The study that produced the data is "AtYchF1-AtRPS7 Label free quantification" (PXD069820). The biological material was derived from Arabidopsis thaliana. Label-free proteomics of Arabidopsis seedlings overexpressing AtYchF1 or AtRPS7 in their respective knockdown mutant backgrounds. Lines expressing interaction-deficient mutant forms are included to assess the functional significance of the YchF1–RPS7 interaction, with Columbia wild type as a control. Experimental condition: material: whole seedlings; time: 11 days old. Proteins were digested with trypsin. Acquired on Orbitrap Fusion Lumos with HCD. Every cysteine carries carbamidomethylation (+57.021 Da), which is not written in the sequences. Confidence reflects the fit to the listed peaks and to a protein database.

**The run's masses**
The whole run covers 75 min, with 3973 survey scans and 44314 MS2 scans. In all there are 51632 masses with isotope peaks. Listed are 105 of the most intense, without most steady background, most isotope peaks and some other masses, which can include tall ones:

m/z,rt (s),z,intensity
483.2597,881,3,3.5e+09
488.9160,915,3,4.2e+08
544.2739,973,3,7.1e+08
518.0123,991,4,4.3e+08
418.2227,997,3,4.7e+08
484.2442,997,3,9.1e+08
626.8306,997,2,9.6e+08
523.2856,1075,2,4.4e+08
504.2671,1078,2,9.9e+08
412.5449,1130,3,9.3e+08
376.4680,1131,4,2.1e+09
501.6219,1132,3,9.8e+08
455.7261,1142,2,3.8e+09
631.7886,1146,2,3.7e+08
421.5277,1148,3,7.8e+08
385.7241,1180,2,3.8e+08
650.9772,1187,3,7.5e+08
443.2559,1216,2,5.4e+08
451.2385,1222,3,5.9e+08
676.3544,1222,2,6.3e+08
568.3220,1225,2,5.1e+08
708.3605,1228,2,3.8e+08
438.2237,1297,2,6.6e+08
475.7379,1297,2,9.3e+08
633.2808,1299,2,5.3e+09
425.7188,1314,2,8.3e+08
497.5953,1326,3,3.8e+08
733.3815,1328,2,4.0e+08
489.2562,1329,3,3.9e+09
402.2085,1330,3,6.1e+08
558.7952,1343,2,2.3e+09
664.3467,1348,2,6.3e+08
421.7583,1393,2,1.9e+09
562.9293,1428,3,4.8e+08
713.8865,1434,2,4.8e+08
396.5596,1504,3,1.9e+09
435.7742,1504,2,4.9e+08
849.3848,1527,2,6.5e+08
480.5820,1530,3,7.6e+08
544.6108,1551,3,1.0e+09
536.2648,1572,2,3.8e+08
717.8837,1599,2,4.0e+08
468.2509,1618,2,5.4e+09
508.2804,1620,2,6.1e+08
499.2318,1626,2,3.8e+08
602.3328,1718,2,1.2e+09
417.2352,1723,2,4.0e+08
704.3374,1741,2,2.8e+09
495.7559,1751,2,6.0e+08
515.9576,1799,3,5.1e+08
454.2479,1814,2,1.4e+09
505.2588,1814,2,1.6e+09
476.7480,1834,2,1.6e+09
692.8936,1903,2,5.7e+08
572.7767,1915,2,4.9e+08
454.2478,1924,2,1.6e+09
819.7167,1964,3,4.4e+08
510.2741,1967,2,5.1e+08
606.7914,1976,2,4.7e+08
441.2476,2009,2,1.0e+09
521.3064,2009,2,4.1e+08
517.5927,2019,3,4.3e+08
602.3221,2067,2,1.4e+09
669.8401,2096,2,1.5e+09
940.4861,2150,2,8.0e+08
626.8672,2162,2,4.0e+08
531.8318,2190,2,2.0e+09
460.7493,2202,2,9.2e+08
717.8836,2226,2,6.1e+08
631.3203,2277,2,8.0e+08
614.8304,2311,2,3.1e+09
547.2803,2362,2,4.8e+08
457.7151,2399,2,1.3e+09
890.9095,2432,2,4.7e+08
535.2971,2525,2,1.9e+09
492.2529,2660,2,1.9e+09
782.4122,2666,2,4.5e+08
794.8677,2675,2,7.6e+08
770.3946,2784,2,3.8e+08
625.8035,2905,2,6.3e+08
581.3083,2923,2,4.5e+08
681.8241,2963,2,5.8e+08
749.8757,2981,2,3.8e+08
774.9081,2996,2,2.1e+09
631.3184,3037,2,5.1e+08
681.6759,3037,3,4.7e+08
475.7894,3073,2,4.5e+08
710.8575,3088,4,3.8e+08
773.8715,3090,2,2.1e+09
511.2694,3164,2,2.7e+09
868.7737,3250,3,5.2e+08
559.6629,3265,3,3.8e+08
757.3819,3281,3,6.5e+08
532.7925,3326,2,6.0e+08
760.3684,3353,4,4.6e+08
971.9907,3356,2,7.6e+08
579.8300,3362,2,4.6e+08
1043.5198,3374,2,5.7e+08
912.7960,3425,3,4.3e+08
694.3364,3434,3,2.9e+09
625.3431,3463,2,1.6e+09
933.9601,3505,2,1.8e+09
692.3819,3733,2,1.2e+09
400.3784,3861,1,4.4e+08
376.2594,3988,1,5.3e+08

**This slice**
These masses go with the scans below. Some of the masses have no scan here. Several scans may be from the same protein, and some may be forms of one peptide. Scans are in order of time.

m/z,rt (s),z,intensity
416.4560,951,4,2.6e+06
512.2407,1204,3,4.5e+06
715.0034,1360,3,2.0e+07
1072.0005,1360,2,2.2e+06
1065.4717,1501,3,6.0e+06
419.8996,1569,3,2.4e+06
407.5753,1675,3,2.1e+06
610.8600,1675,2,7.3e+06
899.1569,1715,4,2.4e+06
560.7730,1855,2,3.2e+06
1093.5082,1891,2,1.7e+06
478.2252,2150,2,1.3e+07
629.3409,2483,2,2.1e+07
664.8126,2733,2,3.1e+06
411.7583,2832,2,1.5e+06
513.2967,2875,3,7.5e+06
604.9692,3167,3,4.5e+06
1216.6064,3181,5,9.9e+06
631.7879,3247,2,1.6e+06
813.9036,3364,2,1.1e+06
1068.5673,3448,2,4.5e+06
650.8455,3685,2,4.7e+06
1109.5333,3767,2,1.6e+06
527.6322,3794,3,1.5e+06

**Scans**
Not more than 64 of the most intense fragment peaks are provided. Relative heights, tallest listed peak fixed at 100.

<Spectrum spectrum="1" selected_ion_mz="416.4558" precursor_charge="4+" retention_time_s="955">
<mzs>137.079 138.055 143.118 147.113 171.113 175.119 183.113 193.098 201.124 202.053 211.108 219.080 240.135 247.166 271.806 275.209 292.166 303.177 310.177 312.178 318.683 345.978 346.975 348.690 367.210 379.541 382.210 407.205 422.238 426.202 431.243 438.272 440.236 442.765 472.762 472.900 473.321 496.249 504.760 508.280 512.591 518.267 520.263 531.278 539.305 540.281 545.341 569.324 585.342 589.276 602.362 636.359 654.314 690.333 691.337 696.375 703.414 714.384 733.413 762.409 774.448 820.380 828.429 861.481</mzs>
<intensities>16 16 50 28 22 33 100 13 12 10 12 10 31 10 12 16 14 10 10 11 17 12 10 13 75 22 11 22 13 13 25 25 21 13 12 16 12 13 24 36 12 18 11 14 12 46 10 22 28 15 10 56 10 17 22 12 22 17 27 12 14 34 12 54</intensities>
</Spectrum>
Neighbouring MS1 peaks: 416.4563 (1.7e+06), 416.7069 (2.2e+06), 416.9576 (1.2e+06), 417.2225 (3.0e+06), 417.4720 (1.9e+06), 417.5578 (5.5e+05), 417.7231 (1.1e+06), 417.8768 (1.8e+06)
Suggested sequence: EVEKGEYNEFYKK, probability 99%
Interpreted peaks:
147.113  y1
201.124  a2
211.108  b2-H2O
275.209  y2
348.690  y5-H2O(2+)
438.272  y3
496.249  y7(2+)
585.342  y4
589.276  y9(2+)
654.314  b6-H2O
696.375  y5-H2O
714.384  y5
828.429  y6

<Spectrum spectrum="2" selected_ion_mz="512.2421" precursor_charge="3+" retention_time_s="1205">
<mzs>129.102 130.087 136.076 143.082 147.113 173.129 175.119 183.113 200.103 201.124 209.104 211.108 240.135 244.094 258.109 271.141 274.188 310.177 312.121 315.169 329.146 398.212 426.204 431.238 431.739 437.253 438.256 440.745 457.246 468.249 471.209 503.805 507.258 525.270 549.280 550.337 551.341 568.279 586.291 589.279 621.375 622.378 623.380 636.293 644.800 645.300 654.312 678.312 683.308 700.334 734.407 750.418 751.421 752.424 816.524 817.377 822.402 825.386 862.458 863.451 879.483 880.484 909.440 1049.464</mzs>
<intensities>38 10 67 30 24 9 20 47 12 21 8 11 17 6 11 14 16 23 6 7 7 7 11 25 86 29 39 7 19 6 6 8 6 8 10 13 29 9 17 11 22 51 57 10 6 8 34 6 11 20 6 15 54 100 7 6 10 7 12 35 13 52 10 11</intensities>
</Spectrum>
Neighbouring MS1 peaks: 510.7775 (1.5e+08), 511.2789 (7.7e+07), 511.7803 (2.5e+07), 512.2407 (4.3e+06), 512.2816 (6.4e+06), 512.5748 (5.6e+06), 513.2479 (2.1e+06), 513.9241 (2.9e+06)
Compared with scan 1, this peptide measures about 128.09 Da lighter. Shared peaks include scan 1's y1. Moved by the same mass: that scan's y3 to 310.177 (y2 here), y4 to 457.246 (y3 here), y5 to 586.291 (y4 here), y6 to 700.334 (y5 here).
Suggested sequence: EVEKGEYNEFYK, probability 99%
Interpreted peaks:
129.102  y1-H2O
130.087  y1-NH3
136.076  imm. Y
147.113  y1
201.124  a2
211.108  b2-H2O
310.177  y2
315.169  internal-EKG
457.246  y3
468.249  b4-H2O
525.270  b5-H2O
568.279  y4-H2O
586.291  y4
589.279  y9(2+)
644.800  y10-H2O(2+)
645.300  y10-NH3(2+)
654.312  b6-H2O
683.308  y5-NH3
700.334  y5
817.377  b7-H2O
1049.464  y8
Further peaks fit a co-eluting peptide: AAQEALYVR/2 at m/z 510.78, with b2 143.082, y1 175.119, b3 271.141, y2 274.188, y3 437.253, y4 550.337, y5 621.375, y6 750.418

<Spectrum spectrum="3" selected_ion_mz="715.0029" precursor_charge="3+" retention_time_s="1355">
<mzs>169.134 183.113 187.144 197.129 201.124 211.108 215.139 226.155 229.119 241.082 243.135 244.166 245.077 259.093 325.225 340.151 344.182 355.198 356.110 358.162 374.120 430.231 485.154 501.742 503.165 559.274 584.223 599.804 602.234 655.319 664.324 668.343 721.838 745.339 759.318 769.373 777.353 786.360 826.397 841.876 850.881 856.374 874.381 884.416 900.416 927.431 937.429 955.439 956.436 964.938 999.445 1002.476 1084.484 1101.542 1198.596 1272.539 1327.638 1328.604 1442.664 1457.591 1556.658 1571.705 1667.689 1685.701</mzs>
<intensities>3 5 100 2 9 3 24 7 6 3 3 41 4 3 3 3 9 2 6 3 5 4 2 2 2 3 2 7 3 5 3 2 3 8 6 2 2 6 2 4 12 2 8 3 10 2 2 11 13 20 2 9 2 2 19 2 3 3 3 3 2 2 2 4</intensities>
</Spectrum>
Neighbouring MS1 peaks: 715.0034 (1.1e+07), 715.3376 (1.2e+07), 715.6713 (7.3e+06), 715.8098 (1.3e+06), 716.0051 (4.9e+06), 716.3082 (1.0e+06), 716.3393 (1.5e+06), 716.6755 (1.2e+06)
Suggested sequence: TIEVEEDEPVKEGEEGEPK, probability 99%
Interpreted peaks:
187.144  a2
197.129  b2-H2O
201.124  internal-EV-CO
211.108  internal-EV-H2O
215.139  b2
226.155  y2-H2O
229.119  internal-EV
241.082  internal-EE-H2O
243.135  internal-IE
244.166  y2
245.077  internal-ED
259.093  internal-EE
325.225  internal-PVK
340.151  internal-EVE-H2O
344.182  b3
355.198  y3-H2O
356.110  internal-EED-H2O
358.162  internal-EVE
374.120  internal-EED
430.231  y4
501.742  y9(2+)
503.165  internal-EEDE
559.274  y5
599.804  y11(2+)
655.319  y12-H2O(2+)
664.324  y12(2+)
721.838  y13(2+)
745.339  y7
777.353  y14-H2O(2+)
786.360  y14(2+)
841.876  y15-H2O(2+)
850.881  y15(2+)
856.374  y8-H2O
874.381  y8
900.416  y16(2+)
964.938  y17(2+)
1002.476  y9
1101.542  y10
1198.596  y11
1327.638  y12
1442.664  y13
1571.705  y14

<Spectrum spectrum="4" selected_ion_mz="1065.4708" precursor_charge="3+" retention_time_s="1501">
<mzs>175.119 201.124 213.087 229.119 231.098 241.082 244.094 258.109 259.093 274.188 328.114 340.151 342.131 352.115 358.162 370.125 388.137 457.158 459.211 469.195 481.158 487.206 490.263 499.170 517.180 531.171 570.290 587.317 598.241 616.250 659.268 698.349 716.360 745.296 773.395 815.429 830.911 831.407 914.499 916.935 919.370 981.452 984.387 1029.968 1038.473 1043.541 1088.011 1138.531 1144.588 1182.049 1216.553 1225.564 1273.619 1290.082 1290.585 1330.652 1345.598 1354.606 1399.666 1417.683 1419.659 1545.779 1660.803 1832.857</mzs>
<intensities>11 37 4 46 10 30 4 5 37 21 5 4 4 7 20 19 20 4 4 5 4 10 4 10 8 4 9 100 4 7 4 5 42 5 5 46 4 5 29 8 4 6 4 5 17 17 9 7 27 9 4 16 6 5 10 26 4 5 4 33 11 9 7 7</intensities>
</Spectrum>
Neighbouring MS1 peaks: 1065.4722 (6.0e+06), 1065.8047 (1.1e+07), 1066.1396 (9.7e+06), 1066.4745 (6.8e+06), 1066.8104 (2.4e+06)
Suggested sequence: VEEEEESSTVNEGDDKSGETEVVEPSEVR, probability 99%
Interpreted peaks:
175.119  y1
201.124  a2
213.087  internal-ET-H2O
229.119  b2
231.098  internal-ET
241.082  internal-EE-H2O
244.094  internal-NE
259.093  internal-EE
274.188  y2
340.151  b3-H2O
358.162  b3
370.125  internal-EEE-H2O
388.137  internal-EEE
459.211  a4
469.195  b4-H2O
487.206  b4
490.263  y4
517.180  internal-EEEE
570.290  y5-NH3
587.317  y5
598.241  b5-H2O
616.250  b5
698.349  y6-H2O
716.360  y6
745.296  b6
773.395  y14(2+)
815.429  y7
830.911  y15(2+)
831.407  y15(2+) 13C
914.499  y8
916.935  y17(2+)
981.452  y18(2+)
1029.968  y19-NH3(2+)
1038.473  y19(2+)
1043.541  y9
1088.011  y20(2+)
1138.531  y21(2+)
1144.588  y10
1182.049  y22(2+)
1216.553  y23-H2O(2+)
1225.564  y23(2+)
1273.619  y11
1290.082  y24(2+)
1290.585  y24(2+) 13C
1330.652  y12
1345.598  y25-H2O(2+)
1354.606  y25(2+)
1399.666  y13-H2O
1417.683  y13
1545.779  y14
1660.803  y15
1832.857  y17

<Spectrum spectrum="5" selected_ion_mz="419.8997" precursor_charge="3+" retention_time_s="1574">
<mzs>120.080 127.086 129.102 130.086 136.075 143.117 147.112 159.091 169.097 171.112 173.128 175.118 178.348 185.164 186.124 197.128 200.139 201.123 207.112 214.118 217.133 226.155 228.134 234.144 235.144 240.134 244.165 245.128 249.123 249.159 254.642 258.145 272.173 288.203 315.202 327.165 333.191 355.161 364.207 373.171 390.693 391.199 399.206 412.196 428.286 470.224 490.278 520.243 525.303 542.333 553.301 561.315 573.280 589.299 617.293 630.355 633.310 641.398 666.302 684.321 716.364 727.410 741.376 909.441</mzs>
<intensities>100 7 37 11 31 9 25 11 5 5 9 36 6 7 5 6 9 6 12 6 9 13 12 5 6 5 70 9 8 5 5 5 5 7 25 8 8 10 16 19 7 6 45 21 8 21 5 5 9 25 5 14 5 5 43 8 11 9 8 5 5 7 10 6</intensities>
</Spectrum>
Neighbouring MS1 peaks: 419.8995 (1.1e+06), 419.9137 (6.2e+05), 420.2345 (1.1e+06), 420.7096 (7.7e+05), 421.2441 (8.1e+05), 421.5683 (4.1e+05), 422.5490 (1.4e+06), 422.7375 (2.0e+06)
Suggested sequence: KEDPFVNIAPK, probability 99%
Interpreted peaks:
120.080  imm. F
129.102  y1-H2O
130.086  y1-NH3
147.112  y1
169.097  internal-AP
186.124  internal-VN-CO
200.139  internal-NI-CO
214.118  internal-VN
217.133  internal-PF-CO
226.155  y2-H2O
228.134  internal-NI
240.134  b2-H2O
244.165  y2
245.128  internal-PF
258.145  b2
315.202  y3
355.161  b3-H2O
373.171  b3
428.286  y4
470.224  b4
525.303  y5-NH3
542.333  y5
589.299  a5
617.293  b5
641.398  y6
716.364  b6

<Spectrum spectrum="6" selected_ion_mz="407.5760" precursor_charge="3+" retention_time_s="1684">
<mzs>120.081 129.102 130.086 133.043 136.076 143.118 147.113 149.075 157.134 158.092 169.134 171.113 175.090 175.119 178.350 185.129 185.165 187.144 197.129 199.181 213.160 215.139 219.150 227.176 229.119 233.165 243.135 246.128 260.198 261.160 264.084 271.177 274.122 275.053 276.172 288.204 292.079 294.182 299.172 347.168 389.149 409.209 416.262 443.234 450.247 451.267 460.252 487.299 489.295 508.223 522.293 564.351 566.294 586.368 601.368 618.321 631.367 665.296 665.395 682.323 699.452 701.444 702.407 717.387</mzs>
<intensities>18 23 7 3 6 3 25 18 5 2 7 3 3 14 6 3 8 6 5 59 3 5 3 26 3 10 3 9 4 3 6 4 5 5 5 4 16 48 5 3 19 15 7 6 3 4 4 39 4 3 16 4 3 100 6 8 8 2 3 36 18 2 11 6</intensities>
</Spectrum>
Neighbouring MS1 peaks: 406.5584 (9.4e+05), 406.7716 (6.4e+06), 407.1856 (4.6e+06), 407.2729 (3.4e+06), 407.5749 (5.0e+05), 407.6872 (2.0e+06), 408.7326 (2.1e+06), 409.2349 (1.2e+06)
Suggested sequence: RGTQITLYLR, probability 90%
Interpreted peaks:
136.076  imm. Y
158.092  b3(2+)
175.119  y1
271.177  y2-NH3
288.204  y2
443.234  b4
451.267  y3
564.351  y4
665.395  y5
Further peaks fit a co-eluting peptide: LLVAQIR/2 at m/z 406.77, with b2 227.176, y3 416.262, y4 487.299, y5 586.368, y6 699.452

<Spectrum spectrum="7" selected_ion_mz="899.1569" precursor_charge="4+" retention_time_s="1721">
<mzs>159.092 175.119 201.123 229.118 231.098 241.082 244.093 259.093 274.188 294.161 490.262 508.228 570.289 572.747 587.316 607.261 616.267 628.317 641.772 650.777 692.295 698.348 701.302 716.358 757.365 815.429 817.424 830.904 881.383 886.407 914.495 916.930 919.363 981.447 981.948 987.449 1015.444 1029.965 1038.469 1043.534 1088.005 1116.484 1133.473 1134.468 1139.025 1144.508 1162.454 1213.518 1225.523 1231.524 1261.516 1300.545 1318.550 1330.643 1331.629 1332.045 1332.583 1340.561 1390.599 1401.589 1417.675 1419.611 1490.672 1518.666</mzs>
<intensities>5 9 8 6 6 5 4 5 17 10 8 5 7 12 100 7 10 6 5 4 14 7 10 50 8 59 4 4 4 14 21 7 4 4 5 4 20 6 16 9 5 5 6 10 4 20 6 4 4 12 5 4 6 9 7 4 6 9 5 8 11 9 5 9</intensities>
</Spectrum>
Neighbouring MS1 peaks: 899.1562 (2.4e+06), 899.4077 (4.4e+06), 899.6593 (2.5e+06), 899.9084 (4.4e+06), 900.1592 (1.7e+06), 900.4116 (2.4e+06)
Compared with scan 4, the neutral mass is about 399.21 Da heavier. The peaks in common include scan 4's y9, y12, y13, y15(2+), y17(2+), y18(2+), y19(2+) and y20(2+). Shifted by that mass: that scan's b2 to 628.317 (b5 here), b3 to 757.365 (b6 here), b4 to 886.407 (b7 here), b5 to 1015.444 (b8 here).
Suggested sequence: WGRVEEEEESSTVNEGDDKSGETEVVEPSEVR, probability 98%
Interpreted peaks:
159.092  imm. W
175.119  y1
201.123  internal-TV
229.118  internal-VE
231.098  internal-ET
241.082  internal-EE-H2O
244.093  internal-NE
259.093  internal-EE
274.188  y2
294.161  y5(2+)
490.262  y4
508.228  b8(2+)
570.289  y5-NH3
572.747  b9(2+)
587.316  y5
607.261  b10-H2O(2+)
616.267  b10(2+)
628.317  b5
650.777  b11-H2O(2+)
698.348  y6-H2O
701.302  b12-H2O(2+)
716.358  y6
757.365  b6
815.429  y7
830.904  y15(2+)
881.383  b15(2+)
886.407  b7
914.495  y8
916.930  y17(2+)
981.447  y18(2+)
981.948  y18(2+) 13C
987.449  a8
1015.444  b8
1029.965  y19-NH3(2+)
1038.469  y19(2+)
1043.534  y9
1088.005  y20(2+)
1213.518  b10-H2O
1225.523  b22(2+)
1231.524  b10
1300.545  b11-H2O
1318.550  b11
1330.643  y12
1332.045  b24-NH3(2+)
1340.561  b24(2+)
1401.589  b12-H2O
1417.675  y13
1419.611  b12
1490.672  a13
1518.666  b13

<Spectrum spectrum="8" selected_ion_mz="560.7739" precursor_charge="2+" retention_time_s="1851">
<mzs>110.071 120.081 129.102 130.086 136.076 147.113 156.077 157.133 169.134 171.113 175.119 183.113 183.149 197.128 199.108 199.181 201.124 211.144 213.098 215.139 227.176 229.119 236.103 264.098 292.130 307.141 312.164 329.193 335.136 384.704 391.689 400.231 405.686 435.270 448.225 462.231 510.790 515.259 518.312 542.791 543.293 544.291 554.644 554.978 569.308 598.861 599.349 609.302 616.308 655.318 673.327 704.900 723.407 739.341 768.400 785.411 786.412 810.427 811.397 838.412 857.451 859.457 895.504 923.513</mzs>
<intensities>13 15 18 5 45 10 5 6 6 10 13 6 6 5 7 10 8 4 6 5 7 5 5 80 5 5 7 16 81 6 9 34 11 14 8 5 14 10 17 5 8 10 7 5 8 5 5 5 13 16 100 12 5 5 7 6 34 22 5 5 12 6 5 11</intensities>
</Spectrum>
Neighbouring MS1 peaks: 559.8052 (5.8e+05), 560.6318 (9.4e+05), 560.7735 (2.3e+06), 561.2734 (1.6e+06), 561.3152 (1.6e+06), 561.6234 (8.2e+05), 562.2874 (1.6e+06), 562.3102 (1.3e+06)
Suggested sequence: unassigned

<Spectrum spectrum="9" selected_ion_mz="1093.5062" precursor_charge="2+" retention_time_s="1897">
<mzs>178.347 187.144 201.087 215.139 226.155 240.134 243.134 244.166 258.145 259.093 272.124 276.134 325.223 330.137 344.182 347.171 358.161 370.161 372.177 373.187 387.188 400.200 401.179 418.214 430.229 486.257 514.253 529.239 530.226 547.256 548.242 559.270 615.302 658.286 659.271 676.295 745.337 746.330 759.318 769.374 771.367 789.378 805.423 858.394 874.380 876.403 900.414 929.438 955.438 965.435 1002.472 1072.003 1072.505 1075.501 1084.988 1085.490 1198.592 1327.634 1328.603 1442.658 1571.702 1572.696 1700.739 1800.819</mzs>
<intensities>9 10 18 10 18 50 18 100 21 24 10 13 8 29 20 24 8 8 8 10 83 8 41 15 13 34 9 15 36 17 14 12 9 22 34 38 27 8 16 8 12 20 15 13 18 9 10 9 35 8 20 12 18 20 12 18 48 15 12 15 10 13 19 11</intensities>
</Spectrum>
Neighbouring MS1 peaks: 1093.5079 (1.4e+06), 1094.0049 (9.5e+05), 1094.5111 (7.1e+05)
Against scan 3, this peptide measures about 43.01 Da heavier. Recurring here: that scan's y7, y8, y9, y11, y12, y13, y14 and y16(2+). Moved by the same mass: scan 3's b2 to 258.145, b3 to 387.188.
Suggested sequence: [Carbamyl]-TIEVEEDEPVKEGEEGEPK, probability 90%
Interpreted peaks:
215.139  internal-IE-CO
226.155  y2-H2O
240.134  b2-H2O
243.134  internal-IE
244.166  y2
258.145  b2
259.093  internal-EE
325.223  internal-PVK
358.161  internal-EVE
387.188  b3
430.229  y4
486.257  b4
559.270  y5
615.302  b5
745.337  y7
874.380  y8
900.414  y16(2+)
1002.472  y9
1084.988  precursor-NH3(2+)
1085.490  precursor-NH3(2+) 13C
1198.592  y11
1327.634  y12
1442.658  y13
1571.702  y14
1572.696  y14 13C
1700.739  y15

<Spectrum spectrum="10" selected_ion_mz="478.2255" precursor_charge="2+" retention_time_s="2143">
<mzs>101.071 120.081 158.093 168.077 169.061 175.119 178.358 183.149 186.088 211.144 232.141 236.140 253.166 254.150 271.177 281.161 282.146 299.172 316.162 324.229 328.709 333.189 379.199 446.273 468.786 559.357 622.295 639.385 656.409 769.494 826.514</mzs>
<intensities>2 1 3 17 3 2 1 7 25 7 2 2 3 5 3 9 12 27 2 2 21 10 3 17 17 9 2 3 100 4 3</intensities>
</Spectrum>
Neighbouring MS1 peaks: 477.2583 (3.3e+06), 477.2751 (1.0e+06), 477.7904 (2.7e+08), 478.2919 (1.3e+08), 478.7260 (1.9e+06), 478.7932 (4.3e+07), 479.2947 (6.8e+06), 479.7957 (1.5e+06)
Suggested sequence: FWENFGR, probability 90%
Interpreted peaks:
120.081  imm. F
158.093  y1-NH3
175.119  y1
232.141  y2
622.295  y5
Further peaks fit a co-eluting peptide: QGIPLITGR/2 at m/z 477.79, with b2 186.088, b3 299.172, y3 333.189, y4 446.273, y5 559.357, y6 656.409, y7 769.494, y8 826.514

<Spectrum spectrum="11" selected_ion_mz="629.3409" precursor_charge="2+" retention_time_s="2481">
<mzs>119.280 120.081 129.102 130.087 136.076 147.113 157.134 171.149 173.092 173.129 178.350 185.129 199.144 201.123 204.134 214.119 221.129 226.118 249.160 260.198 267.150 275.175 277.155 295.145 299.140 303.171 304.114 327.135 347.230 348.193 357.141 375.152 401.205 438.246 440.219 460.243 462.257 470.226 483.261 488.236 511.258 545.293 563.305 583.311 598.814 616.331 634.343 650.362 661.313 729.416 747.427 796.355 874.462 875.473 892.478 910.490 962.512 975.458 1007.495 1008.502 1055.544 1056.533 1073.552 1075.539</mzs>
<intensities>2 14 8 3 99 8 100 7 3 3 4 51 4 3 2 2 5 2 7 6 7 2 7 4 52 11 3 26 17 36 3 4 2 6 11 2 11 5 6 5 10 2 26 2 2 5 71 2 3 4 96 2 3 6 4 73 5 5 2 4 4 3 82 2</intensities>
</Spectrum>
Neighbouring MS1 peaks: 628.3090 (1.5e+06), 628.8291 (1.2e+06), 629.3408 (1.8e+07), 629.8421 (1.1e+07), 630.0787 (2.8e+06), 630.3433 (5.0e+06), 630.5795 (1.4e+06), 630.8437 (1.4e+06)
Suggested sequence: AIYYLATDSLK, probability 99%
Interpreted peaks:
129.102  y1-H2O
130.087  y1-NH3
136.076  imm. Y
147.113  y1
157.134  a2
173.092  internal-AT
173.129  internal-SL-CO
185.129  b2
201.123  internal-SL
249.160  internal-IY-CO
260.198  y2
277.155  internal-IY
299.140  internal-YY-CO
304.114  internal-TDS
327.135  internal-YY
347.230  y3
348.193  b3
375.152  internal-ATDS
401.205  internal-LATD
440.219  internal-IYY
462.257  y4
483.261  a4
511.258  b4
545.293  y5-H2O
563.305  y5
616.331  y6-H2O
634.343  y6
729.416  y7-H2O
747.427  y7
892.478  y8-H2O
910.490  y8
1055.544  y9-H2O
1056.533  y9-NH3
1073.552  y9

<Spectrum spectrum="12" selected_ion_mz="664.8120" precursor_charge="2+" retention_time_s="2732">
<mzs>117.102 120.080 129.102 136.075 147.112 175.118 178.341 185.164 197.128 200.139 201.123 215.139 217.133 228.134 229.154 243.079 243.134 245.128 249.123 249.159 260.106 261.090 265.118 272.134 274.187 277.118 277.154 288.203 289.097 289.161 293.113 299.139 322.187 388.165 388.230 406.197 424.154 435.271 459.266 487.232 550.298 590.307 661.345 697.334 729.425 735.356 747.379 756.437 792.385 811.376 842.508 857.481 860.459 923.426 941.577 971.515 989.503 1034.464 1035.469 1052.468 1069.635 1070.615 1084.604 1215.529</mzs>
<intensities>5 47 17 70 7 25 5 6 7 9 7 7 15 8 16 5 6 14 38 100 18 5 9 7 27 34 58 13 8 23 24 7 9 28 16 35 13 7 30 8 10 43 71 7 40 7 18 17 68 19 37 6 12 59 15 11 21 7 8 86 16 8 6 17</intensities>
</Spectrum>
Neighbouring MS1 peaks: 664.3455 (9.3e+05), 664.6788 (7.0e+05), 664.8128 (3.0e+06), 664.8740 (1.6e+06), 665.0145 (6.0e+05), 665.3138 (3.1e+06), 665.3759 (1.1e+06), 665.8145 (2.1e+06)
Suggested sequence: IYEMMAMAVGGR, probability 99%
Interpreted peaks:
136.075  imm. Y
175.118  y1
228.134  internal-AVG
243.079  internal-EM-H2O
249.159  a2
261.090  internal-EM
265.118  internal-YE-CO
272.134  y3-NH3
277.154  b2
289.161  y3
293.113  internal-YE
388.230  y4
406.197  b3
424.154  internal-YEM
459.266  y5
590.307  y6
661.345  y7
792.385  y8
923.426  y9
1034.464  y10-H2O
1035.469  y10-H2O 13C
1052.468  y10
1215.529  y11
Further peaks fit a co-eluting peptide: VCQVIGAIVDVR/2 at m/z 664.88, with b2 260.106, y2 274.187, b3 388.165, b4 487.232, y7 729.425, y8 842.508, y9 941.577, y10 1069.635

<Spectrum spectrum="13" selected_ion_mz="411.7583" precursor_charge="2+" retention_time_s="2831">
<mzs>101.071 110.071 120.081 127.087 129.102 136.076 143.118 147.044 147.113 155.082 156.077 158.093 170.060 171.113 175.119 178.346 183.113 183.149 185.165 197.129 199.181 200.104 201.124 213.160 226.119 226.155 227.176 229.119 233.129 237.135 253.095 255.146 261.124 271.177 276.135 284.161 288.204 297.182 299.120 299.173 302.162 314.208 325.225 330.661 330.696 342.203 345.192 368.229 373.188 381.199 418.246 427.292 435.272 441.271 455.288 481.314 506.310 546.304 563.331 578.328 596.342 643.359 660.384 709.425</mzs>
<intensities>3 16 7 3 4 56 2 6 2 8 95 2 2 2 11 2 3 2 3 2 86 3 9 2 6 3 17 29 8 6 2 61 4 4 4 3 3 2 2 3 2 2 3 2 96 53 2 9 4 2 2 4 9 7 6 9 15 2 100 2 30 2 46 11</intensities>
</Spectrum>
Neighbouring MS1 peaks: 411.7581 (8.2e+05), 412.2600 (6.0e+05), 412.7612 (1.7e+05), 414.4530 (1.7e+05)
Suggested sequence: LLDLIVH, probability 99%
Interpreted peaks:
110.071  imm. H
156.077  y1
185.165  internal-IV-CO
199.181  a2
201.124  internal-LD-CO
213.160  internal-IV
227.176  b2
229.119  internal-LD
237.135  y2-H2O
255.146  y2
314.208  a3
342.203  b3
368.229  y3
427.292  a4
441.271  internal-DLIV
455.288  b4
481.314  y4
578.328  y5-H2O
596.342  y5
709.425  y6

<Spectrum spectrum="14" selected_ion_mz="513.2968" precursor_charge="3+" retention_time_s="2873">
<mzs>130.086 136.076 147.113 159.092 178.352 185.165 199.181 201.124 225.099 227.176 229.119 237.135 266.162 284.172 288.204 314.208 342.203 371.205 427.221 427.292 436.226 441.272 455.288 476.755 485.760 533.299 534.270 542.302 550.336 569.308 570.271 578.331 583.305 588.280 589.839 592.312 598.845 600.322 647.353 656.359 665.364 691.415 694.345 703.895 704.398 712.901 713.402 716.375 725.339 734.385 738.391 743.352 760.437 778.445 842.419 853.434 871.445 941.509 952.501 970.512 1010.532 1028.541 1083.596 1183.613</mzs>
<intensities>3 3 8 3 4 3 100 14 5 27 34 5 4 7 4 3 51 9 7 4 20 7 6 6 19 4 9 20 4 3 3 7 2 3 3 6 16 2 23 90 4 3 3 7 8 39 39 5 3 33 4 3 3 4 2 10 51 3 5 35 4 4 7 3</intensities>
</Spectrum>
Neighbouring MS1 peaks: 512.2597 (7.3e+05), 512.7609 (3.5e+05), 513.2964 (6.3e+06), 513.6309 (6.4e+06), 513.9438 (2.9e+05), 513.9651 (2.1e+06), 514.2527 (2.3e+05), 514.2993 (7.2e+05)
Against scan 13, the neutral mass is about 715.37 Da heavier. Recurring here: scan 13's b2, b3 and b4. Shifted by that mass: that scan's y1 to 871.445 (y7 here), y2 to 970.512 (y8 here), y3 to 1083.596 (y9 here).
Suggested sequence: LLDLIVHSLYSHK, probability 99%
Interpreted peaks:
130.086  y1-NH3
136.076  imm. Y
147.113  y1
199.181  a2
201.124  internal-SL
225.099  internal-HS
227.176  b2
229.119  internal-LD
237.135  internal-VH
266.162  y2-H2O
284.172  y2
314.208  a3
342.203  b3
371.205  y3
427.221  y7-H2O(2+)
427.292  a4
436.226  y7(2+)
441.272  internal-DLIV
455.288  b4
476.755  y8-H2O(2+)
485.760  y8(2+)
533.299  y9-H2O(2+)
534.270  y4
542.302  y9(2+)
589.839  y10-H2O(2+)
598.845  y10(2+)
647.353  y5
656.359  y11(2+)
703.895  y12-H2O(2+)
704.398  y12-H2O(2+) 13C
712.901  y12(2+)
713.402  y12(2+) 13C
716.375  y6-H2O
734.385  y6
853.434  y7-H2O
871.445  y7
952.501  y8-H2O
970.512  y8
1083.596  y9

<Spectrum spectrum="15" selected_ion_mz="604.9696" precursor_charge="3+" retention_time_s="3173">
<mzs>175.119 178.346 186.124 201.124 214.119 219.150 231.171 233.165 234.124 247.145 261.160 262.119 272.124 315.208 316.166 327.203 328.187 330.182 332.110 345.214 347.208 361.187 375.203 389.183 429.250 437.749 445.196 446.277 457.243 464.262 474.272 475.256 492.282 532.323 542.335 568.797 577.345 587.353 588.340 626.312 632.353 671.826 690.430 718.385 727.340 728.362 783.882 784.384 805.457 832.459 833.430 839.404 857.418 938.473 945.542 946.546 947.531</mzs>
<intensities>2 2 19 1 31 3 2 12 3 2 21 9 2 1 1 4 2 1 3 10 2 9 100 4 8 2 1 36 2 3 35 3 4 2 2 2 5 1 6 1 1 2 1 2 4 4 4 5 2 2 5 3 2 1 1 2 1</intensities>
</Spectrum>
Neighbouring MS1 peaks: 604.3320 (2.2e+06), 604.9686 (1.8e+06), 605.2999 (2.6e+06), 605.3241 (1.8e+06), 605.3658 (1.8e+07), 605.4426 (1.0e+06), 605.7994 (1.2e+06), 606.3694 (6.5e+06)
Suggested sequence: none found

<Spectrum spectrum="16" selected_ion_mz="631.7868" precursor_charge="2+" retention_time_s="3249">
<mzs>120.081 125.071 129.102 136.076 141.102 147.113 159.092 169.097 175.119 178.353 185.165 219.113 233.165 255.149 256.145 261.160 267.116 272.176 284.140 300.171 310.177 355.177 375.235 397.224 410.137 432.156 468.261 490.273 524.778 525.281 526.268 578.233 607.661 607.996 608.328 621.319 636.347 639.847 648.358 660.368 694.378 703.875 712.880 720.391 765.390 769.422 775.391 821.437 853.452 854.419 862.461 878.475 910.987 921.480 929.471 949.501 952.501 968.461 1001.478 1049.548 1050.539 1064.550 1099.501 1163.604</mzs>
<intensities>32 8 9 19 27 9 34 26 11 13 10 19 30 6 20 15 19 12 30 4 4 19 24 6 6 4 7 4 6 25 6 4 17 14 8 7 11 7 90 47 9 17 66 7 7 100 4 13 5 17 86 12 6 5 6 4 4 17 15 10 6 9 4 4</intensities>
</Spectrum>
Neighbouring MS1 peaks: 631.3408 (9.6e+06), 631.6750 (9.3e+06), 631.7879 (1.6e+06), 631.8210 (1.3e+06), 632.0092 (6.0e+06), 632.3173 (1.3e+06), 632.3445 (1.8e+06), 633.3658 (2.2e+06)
Suggested sequence: YMDMSMIIMK, probability 90%
Interpreted peaks:
129.102  y1-H2O
136.076  imm. Y
147.113  y1
267.116  a2
410.137  b3
968.461  y8
1099.501  y9

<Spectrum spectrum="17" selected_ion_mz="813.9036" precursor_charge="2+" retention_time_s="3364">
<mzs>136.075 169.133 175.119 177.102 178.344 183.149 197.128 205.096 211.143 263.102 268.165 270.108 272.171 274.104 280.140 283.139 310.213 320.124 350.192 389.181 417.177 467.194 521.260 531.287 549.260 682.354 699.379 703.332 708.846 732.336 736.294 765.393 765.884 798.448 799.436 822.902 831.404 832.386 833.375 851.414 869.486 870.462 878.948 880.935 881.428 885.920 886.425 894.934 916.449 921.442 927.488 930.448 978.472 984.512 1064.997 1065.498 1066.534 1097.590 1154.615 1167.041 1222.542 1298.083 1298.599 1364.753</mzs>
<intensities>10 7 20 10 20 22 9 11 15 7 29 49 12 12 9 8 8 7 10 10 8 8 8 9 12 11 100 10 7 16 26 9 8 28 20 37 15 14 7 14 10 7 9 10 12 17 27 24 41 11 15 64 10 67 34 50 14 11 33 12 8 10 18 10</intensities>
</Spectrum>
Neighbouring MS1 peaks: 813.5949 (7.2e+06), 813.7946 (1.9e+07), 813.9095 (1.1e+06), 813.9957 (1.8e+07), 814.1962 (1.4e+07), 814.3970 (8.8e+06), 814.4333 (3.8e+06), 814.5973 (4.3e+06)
Suggested sequence: unassigned

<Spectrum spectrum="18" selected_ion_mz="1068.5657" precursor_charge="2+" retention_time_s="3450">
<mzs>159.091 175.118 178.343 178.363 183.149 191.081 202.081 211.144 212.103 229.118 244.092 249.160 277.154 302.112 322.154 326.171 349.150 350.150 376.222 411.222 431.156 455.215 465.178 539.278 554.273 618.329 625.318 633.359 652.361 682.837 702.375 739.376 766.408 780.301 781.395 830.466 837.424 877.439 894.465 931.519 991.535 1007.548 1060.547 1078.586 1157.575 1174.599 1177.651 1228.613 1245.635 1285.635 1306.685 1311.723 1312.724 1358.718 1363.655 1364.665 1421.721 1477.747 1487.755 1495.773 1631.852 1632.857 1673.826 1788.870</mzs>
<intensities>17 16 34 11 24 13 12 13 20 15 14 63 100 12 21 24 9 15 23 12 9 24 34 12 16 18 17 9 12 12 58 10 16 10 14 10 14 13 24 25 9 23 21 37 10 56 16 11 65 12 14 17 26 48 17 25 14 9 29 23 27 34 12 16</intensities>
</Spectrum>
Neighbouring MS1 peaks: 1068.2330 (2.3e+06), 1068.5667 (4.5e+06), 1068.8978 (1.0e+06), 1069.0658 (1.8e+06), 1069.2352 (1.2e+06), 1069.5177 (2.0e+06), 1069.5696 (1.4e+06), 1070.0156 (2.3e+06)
Suggested sequence: YLVEPIDEVAIQNLQTYK, probability 99%
Interpreted peaks:
249.160  a2
277.154  b2
326.171  internal-VEP
376.222  b3
411.222  y3
455.215  internal-EPID
539.278  y4
625.318  internal-PIDEVA
652.361  y5
766.408  y6
877.439  y7-NH3
894.465  y7
1007.548  y8
1078.586  y9
1177.651  y10
1306.685  y11
1421.721  y12
1631.852  y14
1632.857  y14 13C

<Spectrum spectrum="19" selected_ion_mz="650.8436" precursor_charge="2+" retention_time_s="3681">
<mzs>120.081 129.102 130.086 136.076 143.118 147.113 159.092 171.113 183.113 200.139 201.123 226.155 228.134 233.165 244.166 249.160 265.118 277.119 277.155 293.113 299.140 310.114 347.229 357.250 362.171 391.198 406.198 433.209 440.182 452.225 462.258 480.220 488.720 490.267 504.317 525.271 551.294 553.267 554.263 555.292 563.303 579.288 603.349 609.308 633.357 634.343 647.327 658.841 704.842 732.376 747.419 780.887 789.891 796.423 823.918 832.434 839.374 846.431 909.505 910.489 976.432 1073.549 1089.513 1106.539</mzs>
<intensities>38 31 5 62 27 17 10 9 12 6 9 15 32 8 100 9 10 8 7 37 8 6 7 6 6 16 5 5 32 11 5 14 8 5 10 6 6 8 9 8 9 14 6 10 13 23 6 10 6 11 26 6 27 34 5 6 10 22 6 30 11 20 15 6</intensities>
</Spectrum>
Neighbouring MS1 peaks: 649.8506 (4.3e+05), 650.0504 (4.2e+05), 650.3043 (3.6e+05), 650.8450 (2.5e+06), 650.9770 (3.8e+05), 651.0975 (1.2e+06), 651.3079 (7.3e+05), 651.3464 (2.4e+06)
Relative to scan 11, this peptide measures about 43.01 Da heavier. The peaks in common include scan 11's y1, y3, y4, y5, y6, y7, y8 and y9. Moved by the same mass: that scan's b2 to 228.134, b3 to 391.198, b4 to 554.263.
Suggested sequence: [Carbamyl]-AIYYLATDSLK, probability 85%
Interpreted peaks:
129.102  y1-H2O
130.086  y1-NH3
136.076  imm. Y
147.113  y1
200.139  a2
228.134  b2
347.229  y3
391.198  b3
462.258  y4
554.263  b4
563.303  y5
634.343  y6
747.419  y7
910.489  y8
1073.549  y9

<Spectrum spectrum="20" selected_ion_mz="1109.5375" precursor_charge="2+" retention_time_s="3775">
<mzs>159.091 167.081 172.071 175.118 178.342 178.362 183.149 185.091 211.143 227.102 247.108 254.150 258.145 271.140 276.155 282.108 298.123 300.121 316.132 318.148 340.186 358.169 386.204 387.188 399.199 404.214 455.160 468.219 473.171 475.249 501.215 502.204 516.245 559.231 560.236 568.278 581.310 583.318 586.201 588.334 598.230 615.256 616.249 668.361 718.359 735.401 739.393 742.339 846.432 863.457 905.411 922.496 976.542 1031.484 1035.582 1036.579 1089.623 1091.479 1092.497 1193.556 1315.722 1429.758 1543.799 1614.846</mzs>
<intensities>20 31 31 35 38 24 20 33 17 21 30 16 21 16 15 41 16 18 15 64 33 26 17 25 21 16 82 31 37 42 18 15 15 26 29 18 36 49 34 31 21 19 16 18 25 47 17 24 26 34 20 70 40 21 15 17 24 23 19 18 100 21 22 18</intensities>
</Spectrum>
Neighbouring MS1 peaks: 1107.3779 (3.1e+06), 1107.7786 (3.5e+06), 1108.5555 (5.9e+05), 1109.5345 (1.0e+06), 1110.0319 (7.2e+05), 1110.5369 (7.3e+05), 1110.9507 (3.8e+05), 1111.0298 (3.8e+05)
Suggested sequence: [Acetyl]-MDPSMANNPELLQFLAQEK, probability 90%
Interpreted peaks:
258.145  y2-H2O
276.155  y2
298.123  internal-PSM-H2O
316.132  internal-PSM
340.186  internal-PEL
386.204  y3-H2O
387.188  y3-NH3
404.214  y3
455.160  b4-H2O
473.171  b4
475.249  y4
586.201  b5-H2O
588.334  y5
615.256  internal-PSMANN
735.401  y6
846.432  y7-NH3
863.457  y7
976.542  y8
1089.623  y9
1315.722  y11
1429.758  y12
1543.799  y13
1614.846  y14

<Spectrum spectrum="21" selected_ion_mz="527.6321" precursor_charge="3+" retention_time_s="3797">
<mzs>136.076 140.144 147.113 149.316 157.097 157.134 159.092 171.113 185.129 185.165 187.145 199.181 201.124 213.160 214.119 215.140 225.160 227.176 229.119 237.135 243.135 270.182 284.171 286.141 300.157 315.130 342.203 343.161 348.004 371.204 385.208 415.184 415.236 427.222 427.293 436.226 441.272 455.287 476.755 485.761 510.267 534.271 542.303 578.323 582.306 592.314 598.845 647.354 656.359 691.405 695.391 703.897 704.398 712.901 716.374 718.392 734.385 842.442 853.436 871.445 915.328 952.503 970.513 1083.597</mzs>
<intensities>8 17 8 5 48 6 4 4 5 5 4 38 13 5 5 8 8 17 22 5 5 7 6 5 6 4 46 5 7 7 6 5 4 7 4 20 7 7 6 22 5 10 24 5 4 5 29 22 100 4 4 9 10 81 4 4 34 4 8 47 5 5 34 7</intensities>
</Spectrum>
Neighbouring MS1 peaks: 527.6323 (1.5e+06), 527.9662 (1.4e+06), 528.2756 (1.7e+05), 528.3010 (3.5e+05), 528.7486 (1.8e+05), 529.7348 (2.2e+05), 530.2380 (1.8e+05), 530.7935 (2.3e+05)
Relative to scan 14, this peptide measures about 43.01 Da heavier. The peaks in common include scan 14's y7(2+), y8, y8(2+), y9, y9(2+), y10(2+), y11(2+) and y12(2+). Moved by the same mass: scan 14's b2 to 270.182, b3 to 385.208.
Suggested sequence: [Carbamyl]-LLDLIVHSLYSHK, probability 85%
Interpreted peaks:
136.076  imm. Y
147.113  y1
157.097  b1
185.165  internal-IV-CO
199.181  internal-LI-CO
201.124  internal-SL
213.160  internal-IV
227.176  internal-LI
229.119  internal-LD
237.135  internal-VH
270.182  b2
284.171  y2
342.203  internal-LDL
371.204  y3
385.208  b3
427.222  y7-H2O(2+)
436.226  y7(2+)
441.272  internal-DLIV
455.287  internal-LDLI
476.755  y8-H2O(2+)
485.761  y8(2+)
534.271  y4
542.303  y9(2+)
598.845  y10(2+)
647.354  y5
656.359  y11(2+)
703.897  y12-H2O(2+)
704.398  y12-H2O(2+) 13C
712.901  y12(2+)
716.374  y6-H2O
734.385  y6
853.436  y7-H2O
871.445  y7
952.503  y8-H2O
970.513  y8
1083.597  y9

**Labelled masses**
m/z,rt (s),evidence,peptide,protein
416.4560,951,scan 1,EVEKGEYNEFYKK,HSP90-5
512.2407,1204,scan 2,EVEKGEYNEFYK,HSP90-5
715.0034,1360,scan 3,TIEVEEDEPVKEGEEGEPK,HSP90-5
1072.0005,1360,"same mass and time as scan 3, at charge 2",TIEVEEDEPVKEGEEGEPK,HSP90-5
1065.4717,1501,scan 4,VEEEEESSTVNEGDDKSGETEVVEPSEVR,HSP90-5
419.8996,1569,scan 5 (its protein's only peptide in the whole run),KEDPFVNIAPK,Coiled-coil domain-containing protein 12 (A0A384KZN9) (rests on one peptide)
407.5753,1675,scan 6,RGTQITLYLR,HSP90-5
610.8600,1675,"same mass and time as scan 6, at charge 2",RGTQITLYLR,HSP90-5
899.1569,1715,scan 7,WGRVEEEEESSTVNEGDDKSGETEVVEPSEVR,HSP90-5
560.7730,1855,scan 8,unlabelled,-
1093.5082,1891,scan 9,[Carbamyl]-TIEVEEDEPVKEGEEGEPK,HSP90-5
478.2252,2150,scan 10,FWENFGR,HSP90-5
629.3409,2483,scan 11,AIYYLATDSLK,HSP90-5
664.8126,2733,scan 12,IYEMMAMAVGGR,HSP90-5
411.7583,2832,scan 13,LLDLIVH,HSP90-5
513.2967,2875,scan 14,LLDLIVHSLYSHK,HSP90-5
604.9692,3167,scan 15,unlabelled,-
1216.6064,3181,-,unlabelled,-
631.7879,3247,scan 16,YMDMSMIIMK,TIM8
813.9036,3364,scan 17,unlabelled,-
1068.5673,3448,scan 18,YLVEPIDEVAIQNLQTYK,HSP90-5
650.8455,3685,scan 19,[Carbamyl]-AIYYLATDSLK,HSP90-5
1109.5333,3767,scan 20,[Acetyl]-MDPSMANNPELLQFLAQEK,TIM8
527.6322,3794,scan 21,[Carbamyl]-LLDLIVHSLYSHK,HSP90-5

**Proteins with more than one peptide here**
- Scans 1, 2, 3, 4, 6, 7, 9, 10, 11, 12, 13, 14, 18, 19 and 21: 12 peptides of Heat shock protein 90-5, chloroplastic (HSP90-5, Q9SIF2). These scans cover residues 88-100, 249-258, 295-313, 342-354, 480-486, 533-543, 563-580 and 729-772 of its 780 residues.
- Scans 16 and 20: 2 peptides of Mitochondrial import inner membrane translocase subunit TIM8 (TIM8, Q9XGY4). These scans cover residues 1-19 and 63-72 of its 77 residues.